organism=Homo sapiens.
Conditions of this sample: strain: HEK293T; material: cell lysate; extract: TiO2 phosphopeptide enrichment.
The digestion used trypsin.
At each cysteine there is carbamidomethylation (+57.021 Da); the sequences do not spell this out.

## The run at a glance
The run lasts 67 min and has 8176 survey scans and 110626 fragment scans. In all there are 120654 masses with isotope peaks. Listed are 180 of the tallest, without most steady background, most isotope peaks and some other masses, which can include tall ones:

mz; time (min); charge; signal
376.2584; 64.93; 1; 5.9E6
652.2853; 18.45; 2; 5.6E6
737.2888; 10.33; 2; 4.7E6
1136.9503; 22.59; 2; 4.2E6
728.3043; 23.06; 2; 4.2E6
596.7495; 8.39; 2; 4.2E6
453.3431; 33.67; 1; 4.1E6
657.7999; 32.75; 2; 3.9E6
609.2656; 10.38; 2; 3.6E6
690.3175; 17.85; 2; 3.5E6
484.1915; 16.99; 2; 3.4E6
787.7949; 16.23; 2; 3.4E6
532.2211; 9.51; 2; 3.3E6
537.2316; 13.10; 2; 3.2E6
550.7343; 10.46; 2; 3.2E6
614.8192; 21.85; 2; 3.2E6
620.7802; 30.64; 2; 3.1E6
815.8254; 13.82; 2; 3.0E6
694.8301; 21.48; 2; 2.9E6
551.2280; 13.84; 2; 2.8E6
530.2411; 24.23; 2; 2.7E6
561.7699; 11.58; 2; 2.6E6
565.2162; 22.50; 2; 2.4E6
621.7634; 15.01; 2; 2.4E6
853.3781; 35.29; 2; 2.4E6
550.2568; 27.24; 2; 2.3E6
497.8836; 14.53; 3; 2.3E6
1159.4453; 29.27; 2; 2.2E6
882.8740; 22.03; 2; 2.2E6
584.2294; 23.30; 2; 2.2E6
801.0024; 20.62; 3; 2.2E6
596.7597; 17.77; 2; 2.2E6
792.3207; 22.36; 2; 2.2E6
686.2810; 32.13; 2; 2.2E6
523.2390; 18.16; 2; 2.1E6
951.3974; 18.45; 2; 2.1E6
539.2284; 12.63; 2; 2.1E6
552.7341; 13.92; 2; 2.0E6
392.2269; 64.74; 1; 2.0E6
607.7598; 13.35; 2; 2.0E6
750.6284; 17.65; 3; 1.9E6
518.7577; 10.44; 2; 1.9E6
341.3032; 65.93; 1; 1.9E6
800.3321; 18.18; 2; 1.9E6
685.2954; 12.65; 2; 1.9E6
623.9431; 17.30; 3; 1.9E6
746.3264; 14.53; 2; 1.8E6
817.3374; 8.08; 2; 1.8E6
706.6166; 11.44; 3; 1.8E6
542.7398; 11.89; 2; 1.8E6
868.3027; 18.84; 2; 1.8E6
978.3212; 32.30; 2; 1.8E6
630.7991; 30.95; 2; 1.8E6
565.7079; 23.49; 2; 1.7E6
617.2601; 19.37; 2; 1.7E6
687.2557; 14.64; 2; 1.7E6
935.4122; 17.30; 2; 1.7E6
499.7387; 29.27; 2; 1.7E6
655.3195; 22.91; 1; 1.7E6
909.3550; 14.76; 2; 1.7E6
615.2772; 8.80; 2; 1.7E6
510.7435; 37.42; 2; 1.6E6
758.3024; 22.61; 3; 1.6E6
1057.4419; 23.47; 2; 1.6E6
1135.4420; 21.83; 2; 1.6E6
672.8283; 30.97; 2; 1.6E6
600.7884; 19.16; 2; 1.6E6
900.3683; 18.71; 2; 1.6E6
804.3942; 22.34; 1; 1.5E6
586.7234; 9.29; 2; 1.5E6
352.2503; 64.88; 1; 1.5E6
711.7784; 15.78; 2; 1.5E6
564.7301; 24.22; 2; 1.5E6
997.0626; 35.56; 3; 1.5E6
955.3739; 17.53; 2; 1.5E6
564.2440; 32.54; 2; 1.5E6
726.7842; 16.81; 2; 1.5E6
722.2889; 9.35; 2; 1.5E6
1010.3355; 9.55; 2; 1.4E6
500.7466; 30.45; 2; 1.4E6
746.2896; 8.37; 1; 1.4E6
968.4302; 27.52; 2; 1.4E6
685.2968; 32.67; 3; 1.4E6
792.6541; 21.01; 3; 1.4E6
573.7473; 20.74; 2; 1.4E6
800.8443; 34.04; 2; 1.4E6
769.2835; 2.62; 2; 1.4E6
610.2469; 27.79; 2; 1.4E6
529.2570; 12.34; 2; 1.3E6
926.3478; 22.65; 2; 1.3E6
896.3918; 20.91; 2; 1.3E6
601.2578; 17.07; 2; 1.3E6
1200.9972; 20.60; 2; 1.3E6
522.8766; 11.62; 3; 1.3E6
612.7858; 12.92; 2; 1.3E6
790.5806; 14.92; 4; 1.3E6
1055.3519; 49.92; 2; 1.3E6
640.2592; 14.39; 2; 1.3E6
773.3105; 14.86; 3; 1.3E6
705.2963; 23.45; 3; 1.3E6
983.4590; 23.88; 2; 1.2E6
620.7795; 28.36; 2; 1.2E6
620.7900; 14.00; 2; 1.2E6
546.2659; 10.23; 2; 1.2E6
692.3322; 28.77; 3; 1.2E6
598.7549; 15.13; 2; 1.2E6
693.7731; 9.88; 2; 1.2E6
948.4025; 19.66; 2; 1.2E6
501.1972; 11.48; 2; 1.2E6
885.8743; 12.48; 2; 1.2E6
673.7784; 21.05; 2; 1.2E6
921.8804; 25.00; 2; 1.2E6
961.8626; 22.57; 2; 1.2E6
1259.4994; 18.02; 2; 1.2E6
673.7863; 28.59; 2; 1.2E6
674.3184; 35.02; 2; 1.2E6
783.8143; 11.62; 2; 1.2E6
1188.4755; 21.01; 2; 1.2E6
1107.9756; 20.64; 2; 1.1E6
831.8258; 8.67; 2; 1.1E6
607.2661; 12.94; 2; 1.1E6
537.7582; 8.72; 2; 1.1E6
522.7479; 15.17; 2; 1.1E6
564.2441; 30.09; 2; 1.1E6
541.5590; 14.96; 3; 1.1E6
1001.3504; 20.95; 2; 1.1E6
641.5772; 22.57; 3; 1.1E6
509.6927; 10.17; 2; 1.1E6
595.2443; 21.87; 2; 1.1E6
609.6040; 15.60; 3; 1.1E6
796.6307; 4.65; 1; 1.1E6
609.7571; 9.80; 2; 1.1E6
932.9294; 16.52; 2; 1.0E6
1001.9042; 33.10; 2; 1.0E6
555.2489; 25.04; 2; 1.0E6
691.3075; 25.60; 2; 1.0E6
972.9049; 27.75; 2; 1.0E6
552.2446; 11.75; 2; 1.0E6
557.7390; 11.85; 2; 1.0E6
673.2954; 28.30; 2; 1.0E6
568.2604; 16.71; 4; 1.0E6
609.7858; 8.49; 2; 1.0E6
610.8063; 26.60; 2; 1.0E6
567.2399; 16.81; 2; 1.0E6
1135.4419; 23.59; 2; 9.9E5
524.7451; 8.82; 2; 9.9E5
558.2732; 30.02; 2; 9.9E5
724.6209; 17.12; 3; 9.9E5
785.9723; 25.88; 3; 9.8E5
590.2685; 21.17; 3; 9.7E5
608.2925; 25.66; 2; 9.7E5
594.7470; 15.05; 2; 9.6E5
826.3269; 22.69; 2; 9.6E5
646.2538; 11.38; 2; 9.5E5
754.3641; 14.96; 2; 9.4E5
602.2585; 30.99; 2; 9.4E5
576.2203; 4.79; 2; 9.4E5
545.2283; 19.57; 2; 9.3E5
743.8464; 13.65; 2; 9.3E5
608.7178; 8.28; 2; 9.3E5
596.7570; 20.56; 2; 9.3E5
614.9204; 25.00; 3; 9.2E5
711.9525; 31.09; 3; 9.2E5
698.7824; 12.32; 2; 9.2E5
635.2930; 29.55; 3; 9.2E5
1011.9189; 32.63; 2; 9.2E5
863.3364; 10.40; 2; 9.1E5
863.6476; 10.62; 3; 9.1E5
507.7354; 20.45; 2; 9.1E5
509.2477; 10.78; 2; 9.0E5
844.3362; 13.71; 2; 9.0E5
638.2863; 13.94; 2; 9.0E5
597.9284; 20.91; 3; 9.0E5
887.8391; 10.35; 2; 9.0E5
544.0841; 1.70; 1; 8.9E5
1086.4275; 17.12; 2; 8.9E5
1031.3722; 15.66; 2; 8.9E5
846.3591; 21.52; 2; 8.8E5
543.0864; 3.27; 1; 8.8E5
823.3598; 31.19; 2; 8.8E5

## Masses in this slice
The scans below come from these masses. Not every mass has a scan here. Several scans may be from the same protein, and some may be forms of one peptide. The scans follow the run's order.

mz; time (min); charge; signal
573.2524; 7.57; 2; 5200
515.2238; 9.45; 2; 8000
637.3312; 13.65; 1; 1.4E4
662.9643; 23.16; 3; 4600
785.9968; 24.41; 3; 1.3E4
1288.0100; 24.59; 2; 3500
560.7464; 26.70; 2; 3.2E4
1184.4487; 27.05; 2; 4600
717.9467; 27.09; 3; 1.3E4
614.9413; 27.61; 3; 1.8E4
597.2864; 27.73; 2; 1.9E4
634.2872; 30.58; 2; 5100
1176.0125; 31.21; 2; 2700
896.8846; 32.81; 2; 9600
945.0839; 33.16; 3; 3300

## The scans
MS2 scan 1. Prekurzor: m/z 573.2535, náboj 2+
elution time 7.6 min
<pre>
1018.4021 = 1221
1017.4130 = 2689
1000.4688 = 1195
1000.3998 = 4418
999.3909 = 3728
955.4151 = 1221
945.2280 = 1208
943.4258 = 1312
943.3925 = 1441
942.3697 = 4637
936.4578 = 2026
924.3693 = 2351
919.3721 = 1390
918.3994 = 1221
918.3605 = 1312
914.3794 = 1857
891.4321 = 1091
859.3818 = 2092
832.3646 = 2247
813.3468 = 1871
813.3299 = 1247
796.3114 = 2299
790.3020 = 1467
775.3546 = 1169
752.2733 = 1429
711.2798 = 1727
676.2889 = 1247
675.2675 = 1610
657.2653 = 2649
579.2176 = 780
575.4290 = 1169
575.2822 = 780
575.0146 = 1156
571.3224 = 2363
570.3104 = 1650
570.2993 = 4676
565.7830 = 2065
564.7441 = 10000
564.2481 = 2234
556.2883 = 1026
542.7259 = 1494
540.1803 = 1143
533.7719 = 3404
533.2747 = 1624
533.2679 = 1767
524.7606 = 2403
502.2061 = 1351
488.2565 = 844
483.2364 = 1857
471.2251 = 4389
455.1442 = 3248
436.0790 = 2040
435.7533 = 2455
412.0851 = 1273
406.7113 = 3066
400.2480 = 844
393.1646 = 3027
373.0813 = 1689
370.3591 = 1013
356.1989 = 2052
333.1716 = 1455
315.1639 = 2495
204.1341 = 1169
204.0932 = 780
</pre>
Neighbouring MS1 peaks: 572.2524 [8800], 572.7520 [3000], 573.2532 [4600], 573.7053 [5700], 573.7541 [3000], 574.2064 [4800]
Peptide call: ARQDVY(ph)EGK
Chance of being right: 99%
Other possibilities: -
What each peak is:
204.1341  y2
315.1639  y3-H2O
333.1716  y3
356.1989  b3
471.2251  b4
564.2481  parent-H2O(2+)
564.7441  parent-NH3(2+)
570.2993  b5
657.2653  y5-H2O
675.2675  y5
790.3020  y6
796.3114  b6-NH3
813.3299  b6
914.3794  a7
918.3605  y7
919.3721  y7+i
924.3693  b7-H2O
942.3697  b7
999.3909  b8
1000.3998  b8+i

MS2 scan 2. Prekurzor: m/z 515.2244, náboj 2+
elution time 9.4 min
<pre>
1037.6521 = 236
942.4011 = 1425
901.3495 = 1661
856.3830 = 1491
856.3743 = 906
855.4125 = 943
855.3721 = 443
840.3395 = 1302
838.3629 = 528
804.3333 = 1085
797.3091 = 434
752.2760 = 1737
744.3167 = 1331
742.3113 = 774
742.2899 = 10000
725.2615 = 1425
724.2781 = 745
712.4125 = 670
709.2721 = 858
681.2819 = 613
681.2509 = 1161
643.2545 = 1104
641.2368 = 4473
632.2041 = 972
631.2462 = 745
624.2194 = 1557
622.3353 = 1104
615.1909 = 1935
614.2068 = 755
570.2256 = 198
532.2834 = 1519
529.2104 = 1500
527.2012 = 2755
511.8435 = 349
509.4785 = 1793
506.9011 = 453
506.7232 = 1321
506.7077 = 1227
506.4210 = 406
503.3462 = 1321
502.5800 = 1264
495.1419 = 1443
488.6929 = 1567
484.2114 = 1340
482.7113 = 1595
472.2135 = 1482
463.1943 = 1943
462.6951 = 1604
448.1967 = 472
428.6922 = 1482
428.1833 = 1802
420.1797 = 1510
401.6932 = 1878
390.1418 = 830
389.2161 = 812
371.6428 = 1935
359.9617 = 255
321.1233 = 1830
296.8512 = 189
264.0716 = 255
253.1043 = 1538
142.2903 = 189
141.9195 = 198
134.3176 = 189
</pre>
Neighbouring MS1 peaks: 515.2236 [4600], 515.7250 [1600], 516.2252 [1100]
Peptide call: SSLTNHY(ph)K
Chance of being right: 99%
Other possibilities: -
What each peak is:
321.1233  y4(2+)
371.6428  y5(2+)
390.1418  y2
428.1833  y6(2+)
462.6951  y7-H2O(2+)
463.1943  y7-NH3(2+)
506.7077  parent-NH3(2+)
527.2012  y3
624.2194  y4-NH3
641.2368  y4
724.2781  y5-H2O
725.2615  y5-NH3
742.2899  y5
838.3629  y6-NH3
855.3721  y6
942.4011  y7

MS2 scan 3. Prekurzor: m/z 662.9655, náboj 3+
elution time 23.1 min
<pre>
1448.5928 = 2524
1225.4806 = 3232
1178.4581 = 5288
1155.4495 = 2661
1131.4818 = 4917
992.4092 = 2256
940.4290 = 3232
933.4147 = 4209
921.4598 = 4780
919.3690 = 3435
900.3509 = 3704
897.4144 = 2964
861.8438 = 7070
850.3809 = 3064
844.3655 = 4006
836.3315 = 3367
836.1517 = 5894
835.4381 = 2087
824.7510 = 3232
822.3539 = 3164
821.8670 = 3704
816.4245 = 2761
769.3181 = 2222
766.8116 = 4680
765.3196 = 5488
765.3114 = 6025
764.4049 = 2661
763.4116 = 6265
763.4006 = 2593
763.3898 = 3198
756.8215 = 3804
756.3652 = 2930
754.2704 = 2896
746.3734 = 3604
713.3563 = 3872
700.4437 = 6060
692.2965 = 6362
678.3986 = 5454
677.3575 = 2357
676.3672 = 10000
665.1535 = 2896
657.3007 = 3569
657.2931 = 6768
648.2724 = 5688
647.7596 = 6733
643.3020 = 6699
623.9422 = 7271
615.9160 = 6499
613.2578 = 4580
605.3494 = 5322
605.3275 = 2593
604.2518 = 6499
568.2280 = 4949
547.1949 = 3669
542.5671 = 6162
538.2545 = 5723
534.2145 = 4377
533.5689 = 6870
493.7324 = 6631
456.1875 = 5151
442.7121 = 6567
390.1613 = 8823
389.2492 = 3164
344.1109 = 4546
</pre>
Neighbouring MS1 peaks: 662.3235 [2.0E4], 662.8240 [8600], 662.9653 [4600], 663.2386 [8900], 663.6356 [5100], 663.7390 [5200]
Peptide call: YIPHS(ph)SATESASASETLR
Chance of being right: 45%
Other possibilities: Y(ph)IPHSSATESASASETLR, probability 20%; YIPHSS(ph)ATESASASETLR, probability 20%; YIPHSSAT(ph)ESASASETLR, probability 5%
The site of the modification is ambiguous.
What each peak is for the first candidate:
389.2492  y3
568.2280  b10-H2O(2+)
605.3275  y5
657.2931  parent-NH3(3+)
676.3672  y6
746.3734  y7-NH3
763.3898  y7
765.3114  b6
816.4245  y8-H2O
836.3315  b7
919.3690  b8-H2O
921.4598  y9

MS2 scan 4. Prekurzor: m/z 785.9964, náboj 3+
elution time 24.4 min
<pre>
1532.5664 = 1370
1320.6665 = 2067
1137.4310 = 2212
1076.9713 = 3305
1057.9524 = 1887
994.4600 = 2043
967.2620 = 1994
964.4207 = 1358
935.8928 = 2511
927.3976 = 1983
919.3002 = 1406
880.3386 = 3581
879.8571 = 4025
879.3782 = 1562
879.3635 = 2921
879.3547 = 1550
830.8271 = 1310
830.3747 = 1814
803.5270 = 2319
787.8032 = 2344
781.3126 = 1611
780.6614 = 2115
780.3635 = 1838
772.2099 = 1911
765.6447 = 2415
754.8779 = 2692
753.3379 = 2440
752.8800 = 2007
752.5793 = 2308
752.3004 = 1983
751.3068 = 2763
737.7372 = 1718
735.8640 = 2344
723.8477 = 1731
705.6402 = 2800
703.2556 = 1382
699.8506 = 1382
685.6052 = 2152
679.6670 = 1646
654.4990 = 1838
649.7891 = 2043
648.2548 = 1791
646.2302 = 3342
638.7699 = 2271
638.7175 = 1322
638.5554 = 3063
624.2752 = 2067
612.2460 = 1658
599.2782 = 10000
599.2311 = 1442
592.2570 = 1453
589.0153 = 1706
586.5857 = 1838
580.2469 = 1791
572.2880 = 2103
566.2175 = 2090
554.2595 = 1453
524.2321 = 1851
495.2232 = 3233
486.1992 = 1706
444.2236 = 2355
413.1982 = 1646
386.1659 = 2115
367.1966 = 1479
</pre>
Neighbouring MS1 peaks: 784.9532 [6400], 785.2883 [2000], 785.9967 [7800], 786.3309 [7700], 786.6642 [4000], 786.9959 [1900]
Peptide call: DQQNLPYGVT(ph)PAS(ph)PSGHSQGR
Chance of being right: 15%
Other possibilities: DQQNLPY(ph)GVTPAS(ph)PSGHSQGR, probability 15%; DQQNLPY(ph)GVT(ph)PASPSGHSQGR, probability 5%; DQQNLPYGVTPAS(ph)PSGHS(ph)QGR, probability 5%; something unlisted, probability 60%
The site of the modification is ambiguous.
What each peak is for the first candidate:
413.1982  y8(2+)
486.1992  b4
599.2782  b5
624.2752  y6-NH3
753.3379  parent-H3PO4(3+)
830.3747  y16-H3PO4(2+)
830.8271  y15(2+)
879.3547  y16(2+)
927.3976  y17-NH3(2+)
935.8928  y17(2+)

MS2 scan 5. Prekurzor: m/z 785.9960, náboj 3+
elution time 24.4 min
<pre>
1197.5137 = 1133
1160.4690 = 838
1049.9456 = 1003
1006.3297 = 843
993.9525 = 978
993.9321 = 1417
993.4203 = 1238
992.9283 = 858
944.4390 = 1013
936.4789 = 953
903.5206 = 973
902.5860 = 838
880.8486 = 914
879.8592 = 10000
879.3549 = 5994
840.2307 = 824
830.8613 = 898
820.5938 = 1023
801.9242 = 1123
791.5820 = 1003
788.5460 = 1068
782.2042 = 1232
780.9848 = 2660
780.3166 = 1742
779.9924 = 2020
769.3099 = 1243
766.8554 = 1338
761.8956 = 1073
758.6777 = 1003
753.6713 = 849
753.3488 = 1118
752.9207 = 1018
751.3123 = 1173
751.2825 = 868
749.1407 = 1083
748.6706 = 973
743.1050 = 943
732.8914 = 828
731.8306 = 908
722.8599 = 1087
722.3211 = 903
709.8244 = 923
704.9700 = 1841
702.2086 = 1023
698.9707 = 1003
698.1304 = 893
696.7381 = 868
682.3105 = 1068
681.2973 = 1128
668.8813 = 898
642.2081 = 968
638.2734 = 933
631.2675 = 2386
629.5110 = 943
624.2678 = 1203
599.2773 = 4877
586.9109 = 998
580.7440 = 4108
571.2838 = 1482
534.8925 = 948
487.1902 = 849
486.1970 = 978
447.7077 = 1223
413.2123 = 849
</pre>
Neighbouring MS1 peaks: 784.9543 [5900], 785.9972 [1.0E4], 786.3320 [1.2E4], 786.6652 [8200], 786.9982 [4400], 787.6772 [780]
Peptide call: DQQNLPY(ph)GVTPAS(ph)PSGHSQGR
Chance of being right: 45%
Other possibilities: DQQNLPY(ph)GVTPASPS(ph)GHSQGR, probability 20%; DQQNLPY(ph)GVTPASPSGHS(ph)QGR, probability 20%; something unlisted, probability 15%
The site of the modification is ambiguous.
What each peak is for the first candidate:
447.7077  y9-H3PO4(2+)
486.1970  b4
571.2838  a5
580.7440  y11(2+)
599.2773  b5
631.2675  y12(2+)
704.9700  y19(3+)
779.9924  parent-H2O(3+)
780.3166  parent-NH3(3+)
879.3549  y16(2+)
879.8592  y16(2+)+i
992.9283  y18(2+)
1160.4690  y11

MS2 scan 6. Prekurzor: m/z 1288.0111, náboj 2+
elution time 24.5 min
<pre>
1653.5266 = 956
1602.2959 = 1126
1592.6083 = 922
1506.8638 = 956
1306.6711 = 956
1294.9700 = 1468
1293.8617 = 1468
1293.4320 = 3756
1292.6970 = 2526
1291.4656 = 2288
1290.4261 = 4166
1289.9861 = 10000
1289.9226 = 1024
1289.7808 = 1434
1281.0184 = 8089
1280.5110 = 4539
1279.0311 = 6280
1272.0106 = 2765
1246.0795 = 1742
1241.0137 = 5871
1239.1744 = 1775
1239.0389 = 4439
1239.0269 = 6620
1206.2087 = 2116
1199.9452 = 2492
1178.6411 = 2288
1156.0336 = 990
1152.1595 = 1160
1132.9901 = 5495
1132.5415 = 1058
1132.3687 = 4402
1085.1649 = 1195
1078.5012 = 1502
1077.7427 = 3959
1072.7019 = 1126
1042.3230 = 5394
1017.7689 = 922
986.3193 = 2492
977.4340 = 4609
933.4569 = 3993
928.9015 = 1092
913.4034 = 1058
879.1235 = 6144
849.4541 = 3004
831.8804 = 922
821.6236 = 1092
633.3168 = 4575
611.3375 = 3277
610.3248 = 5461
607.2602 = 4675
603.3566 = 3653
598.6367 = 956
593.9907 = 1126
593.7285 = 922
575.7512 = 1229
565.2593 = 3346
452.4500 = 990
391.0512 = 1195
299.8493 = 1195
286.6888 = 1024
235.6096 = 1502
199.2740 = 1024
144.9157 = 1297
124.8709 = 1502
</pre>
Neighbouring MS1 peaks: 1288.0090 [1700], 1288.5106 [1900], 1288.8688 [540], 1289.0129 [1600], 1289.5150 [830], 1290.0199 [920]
Peptide call: RLPQDHADS(ph)CVVSS(ph)DDEELSR
Chance of being right: 25%
Other possibilities: RLPQDHADS(ph)CVVS(ph)SDDEELSR, probability 20%; RLPQDHADSCVVS(ph)S(ph)DDEELSR, probability 10%; something unlisted, probability 45%
The site of the modification is ambiguous.
What each peak is for the first candidate:
610.3248  b5
633.3168  y5
933.4569  b8
1239.0269  parent-H3PO4(2+)
1279.0311  parent-H2O(2+)

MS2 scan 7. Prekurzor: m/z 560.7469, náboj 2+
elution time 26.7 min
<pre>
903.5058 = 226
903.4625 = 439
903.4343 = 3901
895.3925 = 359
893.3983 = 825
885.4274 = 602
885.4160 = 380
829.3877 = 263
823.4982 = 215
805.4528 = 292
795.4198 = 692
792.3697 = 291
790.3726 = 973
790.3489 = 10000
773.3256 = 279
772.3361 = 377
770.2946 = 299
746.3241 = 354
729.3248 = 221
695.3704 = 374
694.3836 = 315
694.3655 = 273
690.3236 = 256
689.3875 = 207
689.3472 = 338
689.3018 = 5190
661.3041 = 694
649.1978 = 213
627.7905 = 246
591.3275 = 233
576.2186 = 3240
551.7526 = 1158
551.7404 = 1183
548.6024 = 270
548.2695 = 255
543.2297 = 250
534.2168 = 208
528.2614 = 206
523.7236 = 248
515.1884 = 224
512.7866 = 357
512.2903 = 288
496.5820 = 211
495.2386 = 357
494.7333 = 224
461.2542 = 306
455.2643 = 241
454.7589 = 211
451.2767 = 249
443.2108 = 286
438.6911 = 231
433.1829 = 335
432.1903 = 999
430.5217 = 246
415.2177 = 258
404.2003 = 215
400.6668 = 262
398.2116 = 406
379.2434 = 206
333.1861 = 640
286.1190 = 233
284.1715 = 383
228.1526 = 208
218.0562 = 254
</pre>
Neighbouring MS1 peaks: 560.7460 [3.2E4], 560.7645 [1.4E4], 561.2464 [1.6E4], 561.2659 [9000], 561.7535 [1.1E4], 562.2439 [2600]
Peptide call: GCLTLY(ph)TGR
Chance of being right: 99%
Other possibilities: -
What each peak is:
218.0562  b2
333.1861  y3
432.1903  b4
443.2108  y7-H2O(2+)
515.1884  internal LY(ph)TG
523.7236  y8-NH3(2+)
551.7404  parent-H2O(2+)
576.2186  y4
689.3018  y5
770.2946  b6-H2O
772.3361  y6-H2O
773.3256  y6-NH3
790.3489  y6
885.4274  y7-H2O
903.4343  y7

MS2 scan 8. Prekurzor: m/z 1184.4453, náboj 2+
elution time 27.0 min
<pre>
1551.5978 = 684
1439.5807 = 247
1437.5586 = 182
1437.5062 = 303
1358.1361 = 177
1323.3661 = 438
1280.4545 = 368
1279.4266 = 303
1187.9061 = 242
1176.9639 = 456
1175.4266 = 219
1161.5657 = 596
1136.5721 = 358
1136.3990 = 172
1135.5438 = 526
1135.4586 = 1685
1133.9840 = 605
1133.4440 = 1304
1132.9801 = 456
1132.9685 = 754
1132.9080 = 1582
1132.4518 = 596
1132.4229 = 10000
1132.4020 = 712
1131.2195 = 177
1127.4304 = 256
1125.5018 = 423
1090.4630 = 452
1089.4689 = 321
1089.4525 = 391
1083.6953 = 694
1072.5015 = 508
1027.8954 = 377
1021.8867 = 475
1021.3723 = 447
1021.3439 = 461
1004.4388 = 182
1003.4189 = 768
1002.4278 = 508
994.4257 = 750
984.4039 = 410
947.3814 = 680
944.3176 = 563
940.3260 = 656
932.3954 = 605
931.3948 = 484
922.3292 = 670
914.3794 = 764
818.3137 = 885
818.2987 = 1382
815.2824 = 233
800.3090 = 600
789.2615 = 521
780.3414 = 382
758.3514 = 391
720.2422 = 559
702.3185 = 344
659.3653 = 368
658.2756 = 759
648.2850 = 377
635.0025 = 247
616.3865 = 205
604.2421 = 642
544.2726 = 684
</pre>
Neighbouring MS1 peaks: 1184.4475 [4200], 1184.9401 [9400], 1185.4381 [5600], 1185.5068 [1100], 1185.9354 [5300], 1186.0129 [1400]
Peptide call: not identified

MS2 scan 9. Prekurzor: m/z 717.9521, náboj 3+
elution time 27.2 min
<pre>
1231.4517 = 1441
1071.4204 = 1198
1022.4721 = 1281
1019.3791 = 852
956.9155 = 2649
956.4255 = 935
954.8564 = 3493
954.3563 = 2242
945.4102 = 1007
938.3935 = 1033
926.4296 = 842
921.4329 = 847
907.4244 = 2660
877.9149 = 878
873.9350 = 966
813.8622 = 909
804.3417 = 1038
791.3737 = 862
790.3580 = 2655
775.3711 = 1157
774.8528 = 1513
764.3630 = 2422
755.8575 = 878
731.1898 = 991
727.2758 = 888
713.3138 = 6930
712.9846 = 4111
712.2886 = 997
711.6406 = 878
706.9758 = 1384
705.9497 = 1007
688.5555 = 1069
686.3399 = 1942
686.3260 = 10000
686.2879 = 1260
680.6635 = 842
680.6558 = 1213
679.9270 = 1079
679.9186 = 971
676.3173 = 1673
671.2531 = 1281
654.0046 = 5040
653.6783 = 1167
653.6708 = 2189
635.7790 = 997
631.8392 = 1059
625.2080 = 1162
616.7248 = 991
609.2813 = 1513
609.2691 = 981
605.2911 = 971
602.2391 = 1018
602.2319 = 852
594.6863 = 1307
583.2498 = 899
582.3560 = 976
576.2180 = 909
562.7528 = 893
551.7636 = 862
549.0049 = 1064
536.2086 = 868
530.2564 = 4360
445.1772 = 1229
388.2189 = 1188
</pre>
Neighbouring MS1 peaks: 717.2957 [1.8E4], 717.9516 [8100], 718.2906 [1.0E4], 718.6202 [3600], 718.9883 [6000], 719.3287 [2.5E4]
Peptide call: YVHY(ph)EIDACMDSEAPGSK
Chance of being right: 55%
Other possibilities: something unlisted, probability 45%
What each peak is:
388.2189  y4
536.2086  b8(2+)
790.3580  y8
1071.4204  b8
1231.4517  b9

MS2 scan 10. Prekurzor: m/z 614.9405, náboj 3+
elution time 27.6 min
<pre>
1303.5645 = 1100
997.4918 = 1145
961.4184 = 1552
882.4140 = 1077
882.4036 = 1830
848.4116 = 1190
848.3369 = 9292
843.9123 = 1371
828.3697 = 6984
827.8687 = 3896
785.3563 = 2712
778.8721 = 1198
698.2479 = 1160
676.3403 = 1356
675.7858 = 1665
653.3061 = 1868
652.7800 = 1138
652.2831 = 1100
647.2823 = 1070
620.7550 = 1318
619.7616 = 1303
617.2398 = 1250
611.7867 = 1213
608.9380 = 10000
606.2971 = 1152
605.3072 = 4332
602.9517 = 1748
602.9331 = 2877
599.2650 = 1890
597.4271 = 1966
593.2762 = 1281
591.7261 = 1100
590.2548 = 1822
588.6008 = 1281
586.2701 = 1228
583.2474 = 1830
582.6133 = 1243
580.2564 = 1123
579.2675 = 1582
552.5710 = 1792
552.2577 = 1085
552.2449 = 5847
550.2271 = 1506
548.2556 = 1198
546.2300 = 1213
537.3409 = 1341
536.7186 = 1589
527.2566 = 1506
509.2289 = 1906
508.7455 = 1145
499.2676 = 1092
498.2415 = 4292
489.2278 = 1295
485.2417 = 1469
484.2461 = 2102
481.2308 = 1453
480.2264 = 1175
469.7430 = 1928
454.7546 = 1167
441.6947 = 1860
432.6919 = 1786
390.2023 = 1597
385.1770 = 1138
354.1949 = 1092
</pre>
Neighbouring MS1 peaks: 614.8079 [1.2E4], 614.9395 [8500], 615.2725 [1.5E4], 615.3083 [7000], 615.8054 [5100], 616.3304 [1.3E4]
Peptide call: STSHKPDEIY(ph)GMIER
Chance of being right: 90%
Other possibilities: -
What each peak is:
432.6919  b8-H2O(2+)
441.6947  b8(2+)
498.2415  b9(2+)
552.2449  y13(3+)
605.3072  y5
608.9380  parent-H2O(3+)
619.7616  b10(2+)
698.2479  internal PDEIY(ph)
827.8687  y13(2+)
828.3697  y13(2+)+i
848.3369  y6
882.4036  b8
961.4184  y7

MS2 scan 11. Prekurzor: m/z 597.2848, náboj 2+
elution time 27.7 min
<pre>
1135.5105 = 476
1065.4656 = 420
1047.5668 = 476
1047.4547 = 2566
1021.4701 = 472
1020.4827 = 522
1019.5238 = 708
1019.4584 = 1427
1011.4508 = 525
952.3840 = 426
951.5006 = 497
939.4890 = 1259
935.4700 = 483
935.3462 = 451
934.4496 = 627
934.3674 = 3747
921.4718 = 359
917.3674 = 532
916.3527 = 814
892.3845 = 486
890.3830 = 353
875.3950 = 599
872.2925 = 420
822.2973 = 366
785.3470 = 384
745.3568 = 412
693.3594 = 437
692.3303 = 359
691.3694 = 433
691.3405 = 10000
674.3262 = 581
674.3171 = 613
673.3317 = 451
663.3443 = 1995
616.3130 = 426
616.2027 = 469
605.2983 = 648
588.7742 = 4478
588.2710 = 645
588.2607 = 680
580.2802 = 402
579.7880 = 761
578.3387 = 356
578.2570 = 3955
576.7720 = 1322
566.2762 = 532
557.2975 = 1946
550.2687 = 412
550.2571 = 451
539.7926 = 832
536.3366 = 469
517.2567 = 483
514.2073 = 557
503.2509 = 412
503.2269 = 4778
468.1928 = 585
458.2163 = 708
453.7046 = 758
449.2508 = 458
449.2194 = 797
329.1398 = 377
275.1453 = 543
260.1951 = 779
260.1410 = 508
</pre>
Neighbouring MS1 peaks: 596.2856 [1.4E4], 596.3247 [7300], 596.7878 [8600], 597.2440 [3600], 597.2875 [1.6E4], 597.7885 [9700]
Peptide call: RYEEIY(ph)LK
Chance of being right: 99%
Other possibilities: -
What each peak is:
260.1951  y2
449.2194  b3
503.2269  y3
578.2570  b4
588.2710  parent-H2O(2+)
588.7742  parent-NH3(2+)
616.3130  y4
663.3443  a5
673.3317  b5-H2O
674.3171  b5-NH3
691.3405  b5
745.3568  y5
916.3527  b6-H2O
934.3674  b6
1019.4584  y7-H2O
1047.4547  b7

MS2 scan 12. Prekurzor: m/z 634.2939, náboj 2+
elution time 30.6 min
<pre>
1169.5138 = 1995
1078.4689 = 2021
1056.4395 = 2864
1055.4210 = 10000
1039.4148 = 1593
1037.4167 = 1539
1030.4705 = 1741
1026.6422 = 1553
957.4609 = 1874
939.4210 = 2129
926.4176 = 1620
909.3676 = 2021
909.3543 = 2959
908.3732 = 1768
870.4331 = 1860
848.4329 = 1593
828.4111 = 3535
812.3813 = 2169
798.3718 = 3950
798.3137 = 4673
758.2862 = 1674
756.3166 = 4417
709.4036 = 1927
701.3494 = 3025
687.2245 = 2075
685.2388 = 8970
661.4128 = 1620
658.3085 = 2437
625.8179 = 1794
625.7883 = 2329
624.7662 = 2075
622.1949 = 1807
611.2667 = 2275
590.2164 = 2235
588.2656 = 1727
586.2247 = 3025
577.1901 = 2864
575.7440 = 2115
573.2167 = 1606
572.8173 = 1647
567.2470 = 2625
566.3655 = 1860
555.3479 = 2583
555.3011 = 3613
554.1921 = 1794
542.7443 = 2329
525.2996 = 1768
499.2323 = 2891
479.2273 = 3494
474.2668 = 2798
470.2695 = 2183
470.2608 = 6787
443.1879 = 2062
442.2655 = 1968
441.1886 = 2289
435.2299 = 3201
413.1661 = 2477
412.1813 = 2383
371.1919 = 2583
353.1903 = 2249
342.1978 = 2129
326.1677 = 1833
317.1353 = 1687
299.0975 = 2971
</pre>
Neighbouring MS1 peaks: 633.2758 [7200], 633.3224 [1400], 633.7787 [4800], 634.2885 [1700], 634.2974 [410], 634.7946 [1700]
Peptide call: VLEQIMDS(ph)PR
Chance of being right: 99%
Other possibilities: -
What each peak is:
342.1978  b3
371.1919  internal LEQ
442.2655  a4
470.2608  b4
479.2273  y8-H3PO4(2+)
554.1921  y4
575.7440  y9-H2O(2+)
625.7883  parent-NH3(2+)
685.2388  y5
798.3137  y6
812.3813  b7-NH3
828.4111  y7-H3PO4
908.3732  y7-H2O
909.3543  y7-NH3
957.4609  y8-H3PO4
1037.4167  y8-H2O
1055.4210  y8

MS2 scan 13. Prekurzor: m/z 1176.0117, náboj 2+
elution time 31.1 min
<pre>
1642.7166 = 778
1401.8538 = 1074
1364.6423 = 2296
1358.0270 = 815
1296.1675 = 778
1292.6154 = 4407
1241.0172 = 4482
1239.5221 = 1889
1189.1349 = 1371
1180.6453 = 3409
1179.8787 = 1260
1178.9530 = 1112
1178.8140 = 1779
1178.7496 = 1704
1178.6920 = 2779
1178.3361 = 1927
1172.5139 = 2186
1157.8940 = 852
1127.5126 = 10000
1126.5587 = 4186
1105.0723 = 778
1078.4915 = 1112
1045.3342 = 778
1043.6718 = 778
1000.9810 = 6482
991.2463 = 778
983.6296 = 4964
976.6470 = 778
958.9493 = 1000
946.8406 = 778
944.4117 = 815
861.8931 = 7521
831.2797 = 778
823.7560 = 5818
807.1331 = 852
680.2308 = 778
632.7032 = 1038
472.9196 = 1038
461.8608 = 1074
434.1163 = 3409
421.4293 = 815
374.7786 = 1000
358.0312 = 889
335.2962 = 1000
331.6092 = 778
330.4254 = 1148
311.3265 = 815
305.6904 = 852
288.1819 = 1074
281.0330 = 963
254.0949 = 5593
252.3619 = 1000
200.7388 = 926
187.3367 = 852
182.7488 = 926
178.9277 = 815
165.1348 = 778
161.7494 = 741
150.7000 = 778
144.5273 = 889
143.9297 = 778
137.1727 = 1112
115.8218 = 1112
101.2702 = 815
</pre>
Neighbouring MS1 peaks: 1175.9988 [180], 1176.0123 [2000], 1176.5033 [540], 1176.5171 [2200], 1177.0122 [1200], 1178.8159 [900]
Peptide call: DHT(ph)PSQELALTQSVGGDSSADR
Chance of being right: 45%
Other possibilities: DHTPS(ph)QELALTQSVGGDSSADR, probability 15%; something unlisted, probability 40%
The site of the modification is ambiguous.
What each peak is for the first candidate:
1000.9810  y20-H3PO4(2+)
1078.4915  y11
1172.5139  b10
1292.6154  y13

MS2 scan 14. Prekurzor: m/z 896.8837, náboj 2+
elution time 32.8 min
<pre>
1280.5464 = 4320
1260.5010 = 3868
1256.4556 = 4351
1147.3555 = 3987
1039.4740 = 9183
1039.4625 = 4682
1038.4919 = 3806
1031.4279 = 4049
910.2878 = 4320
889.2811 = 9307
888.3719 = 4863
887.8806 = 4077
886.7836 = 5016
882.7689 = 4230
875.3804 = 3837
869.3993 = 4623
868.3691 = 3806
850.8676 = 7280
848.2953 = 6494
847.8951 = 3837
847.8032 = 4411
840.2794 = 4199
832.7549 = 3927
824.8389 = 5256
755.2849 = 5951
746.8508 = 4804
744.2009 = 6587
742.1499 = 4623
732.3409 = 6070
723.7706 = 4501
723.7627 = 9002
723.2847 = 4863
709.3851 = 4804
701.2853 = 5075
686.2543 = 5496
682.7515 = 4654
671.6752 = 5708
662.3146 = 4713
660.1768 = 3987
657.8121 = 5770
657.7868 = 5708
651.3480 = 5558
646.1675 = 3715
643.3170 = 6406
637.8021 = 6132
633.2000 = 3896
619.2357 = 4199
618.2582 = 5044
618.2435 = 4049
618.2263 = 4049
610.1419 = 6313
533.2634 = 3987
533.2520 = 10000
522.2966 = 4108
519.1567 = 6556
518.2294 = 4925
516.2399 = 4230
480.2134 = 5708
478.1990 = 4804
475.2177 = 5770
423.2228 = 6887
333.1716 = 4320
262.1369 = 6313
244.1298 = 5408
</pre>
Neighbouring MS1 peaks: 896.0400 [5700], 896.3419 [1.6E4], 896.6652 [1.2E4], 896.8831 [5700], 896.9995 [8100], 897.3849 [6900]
Peptide call: GY(ph)AFVHFETQEAADK
Chance of being right: 99%
Other possibilities: -
What each peak is:
244.1298  y2-H2O
262.1369  y2
333.1716  y3
519.1567  b4
533.2520  y5
618.2263  b5
637.8021  y11(2+)
746.8508  y13(2+)
755.2849  b6
847.8951  parent-H3PO4(2+)
868.3691  y14(2+)
887.8806  parent-H2O(2+)
888.3719  parent-NH3(2+)
1260.5010  b10

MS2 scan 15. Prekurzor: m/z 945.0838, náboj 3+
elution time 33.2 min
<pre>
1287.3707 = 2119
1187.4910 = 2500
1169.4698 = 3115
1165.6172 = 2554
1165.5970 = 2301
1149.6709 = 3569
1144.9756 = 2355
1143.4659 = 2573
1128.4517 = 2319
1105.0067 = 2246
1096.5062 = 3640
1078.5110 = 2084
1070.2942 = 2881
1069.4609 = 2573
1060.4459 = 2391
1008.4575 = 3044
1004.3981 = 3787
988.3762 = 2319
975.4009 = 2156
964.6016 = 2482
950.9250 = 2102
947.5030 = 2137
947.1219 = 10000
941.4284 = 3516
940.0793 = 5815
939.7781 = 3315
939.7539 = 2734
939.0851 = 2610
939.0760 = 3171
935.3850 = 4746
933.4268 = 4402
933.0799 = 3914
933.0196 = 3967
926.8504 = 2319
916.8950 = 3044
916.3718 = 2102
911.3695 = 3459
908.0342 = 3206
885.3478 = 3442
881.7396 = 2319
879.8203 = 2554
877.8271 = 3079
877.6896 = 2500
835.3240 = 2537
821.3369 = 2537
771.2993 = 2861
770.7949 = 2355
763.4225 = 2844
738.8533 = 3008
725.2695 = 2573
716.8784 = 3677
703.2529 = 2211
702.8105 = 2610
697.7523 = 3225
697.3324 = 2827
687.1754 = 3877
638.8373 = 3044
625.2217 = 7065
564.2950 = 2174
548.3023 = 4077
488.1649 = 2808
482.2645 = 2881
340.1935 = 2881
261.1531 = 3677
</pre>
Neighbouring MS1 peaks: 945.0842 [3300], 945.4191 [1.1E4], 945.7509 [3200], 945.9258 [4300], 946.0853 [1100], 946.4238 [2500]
Peptide call: HQDDEPVNSQY(ph)FQTTSTNLSLSNK
Chance of being right: 85%
Other possibilities: something unlisted, probability 15%
What each peak is:
261.1531  y2
482.2645  y9(2+)
488.1649  internal QDDE
548.3023  y5
625.2217  b5
770.7949  b12(2+)
771.2993  b12(2+)+i
821.3369  b7
885.3478  b14(2+)
926.8504  b15-H2O(2+)
935.3850  b8
939.0760  parent-H2O(3+)
941.4284  y16-NH3(2+)
1004.3981  b9-H2O
1096.5062  y19-NH3(2+)
1105.0067  y19(2+)
1143.4659  b19(2+)
1165.5970  y11

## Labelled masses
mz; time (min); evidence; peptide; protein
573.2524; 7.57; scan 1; ARQDVY(ph)EGK; POC5
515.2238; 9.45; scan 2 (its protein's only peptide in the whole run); SSLTNHY(ph)K; ZNF354A (or a close relative) (rests on one peptide)
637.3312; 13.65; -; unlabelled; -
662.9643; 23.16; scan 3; YIPHS(ph)SATESASASETLR (site uncertain); RADX
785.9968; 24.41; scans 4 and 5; DQQNLPY(ph)GVTPAS(ph)PSGHSQGR (site uncertain); MARK2
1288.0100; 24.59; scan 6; RLPQDHADS(ph)CVVSS(ph)DDEELSR (only a guess); RNF4, if the peptide is right
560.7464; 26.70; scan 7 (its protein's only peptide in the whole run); GCLTLY(ph)TGR; NABP2 (or a close relative) (rests on one peptide)
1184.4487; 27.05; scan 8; unlabelled; -
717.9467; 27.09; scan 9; YVHY(ph)EIDACMDSEAPGSK (uncertain); METTL3, if the peptide is right
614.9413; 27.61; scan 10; STSHKPDEIY(ph)GMIER; METTL3
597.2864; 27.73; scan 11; RYEEIY(ph)LK; RB1
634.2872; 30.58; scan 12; VLEQIMDS(ph)PR; RADX
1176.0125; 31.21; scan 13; DHT(ph)PSQELALTQSVGGDSSADR (only a guess); METTL3, if the peptide is right
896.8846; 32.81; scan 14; GY(ph)AFVHFETQEAADK; PABPC4
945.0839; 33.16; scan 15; HQDDEPVNSQY(ph)FQTTSTNLSLSNK; RADX

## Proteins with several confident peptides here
- Scans 3, 12 and 15: 3 peptides of RPA-related protein RADX (RADX, Q6NSI4). These scans cover residues 49-58, 561-578 and 601-624 of its 855 residues.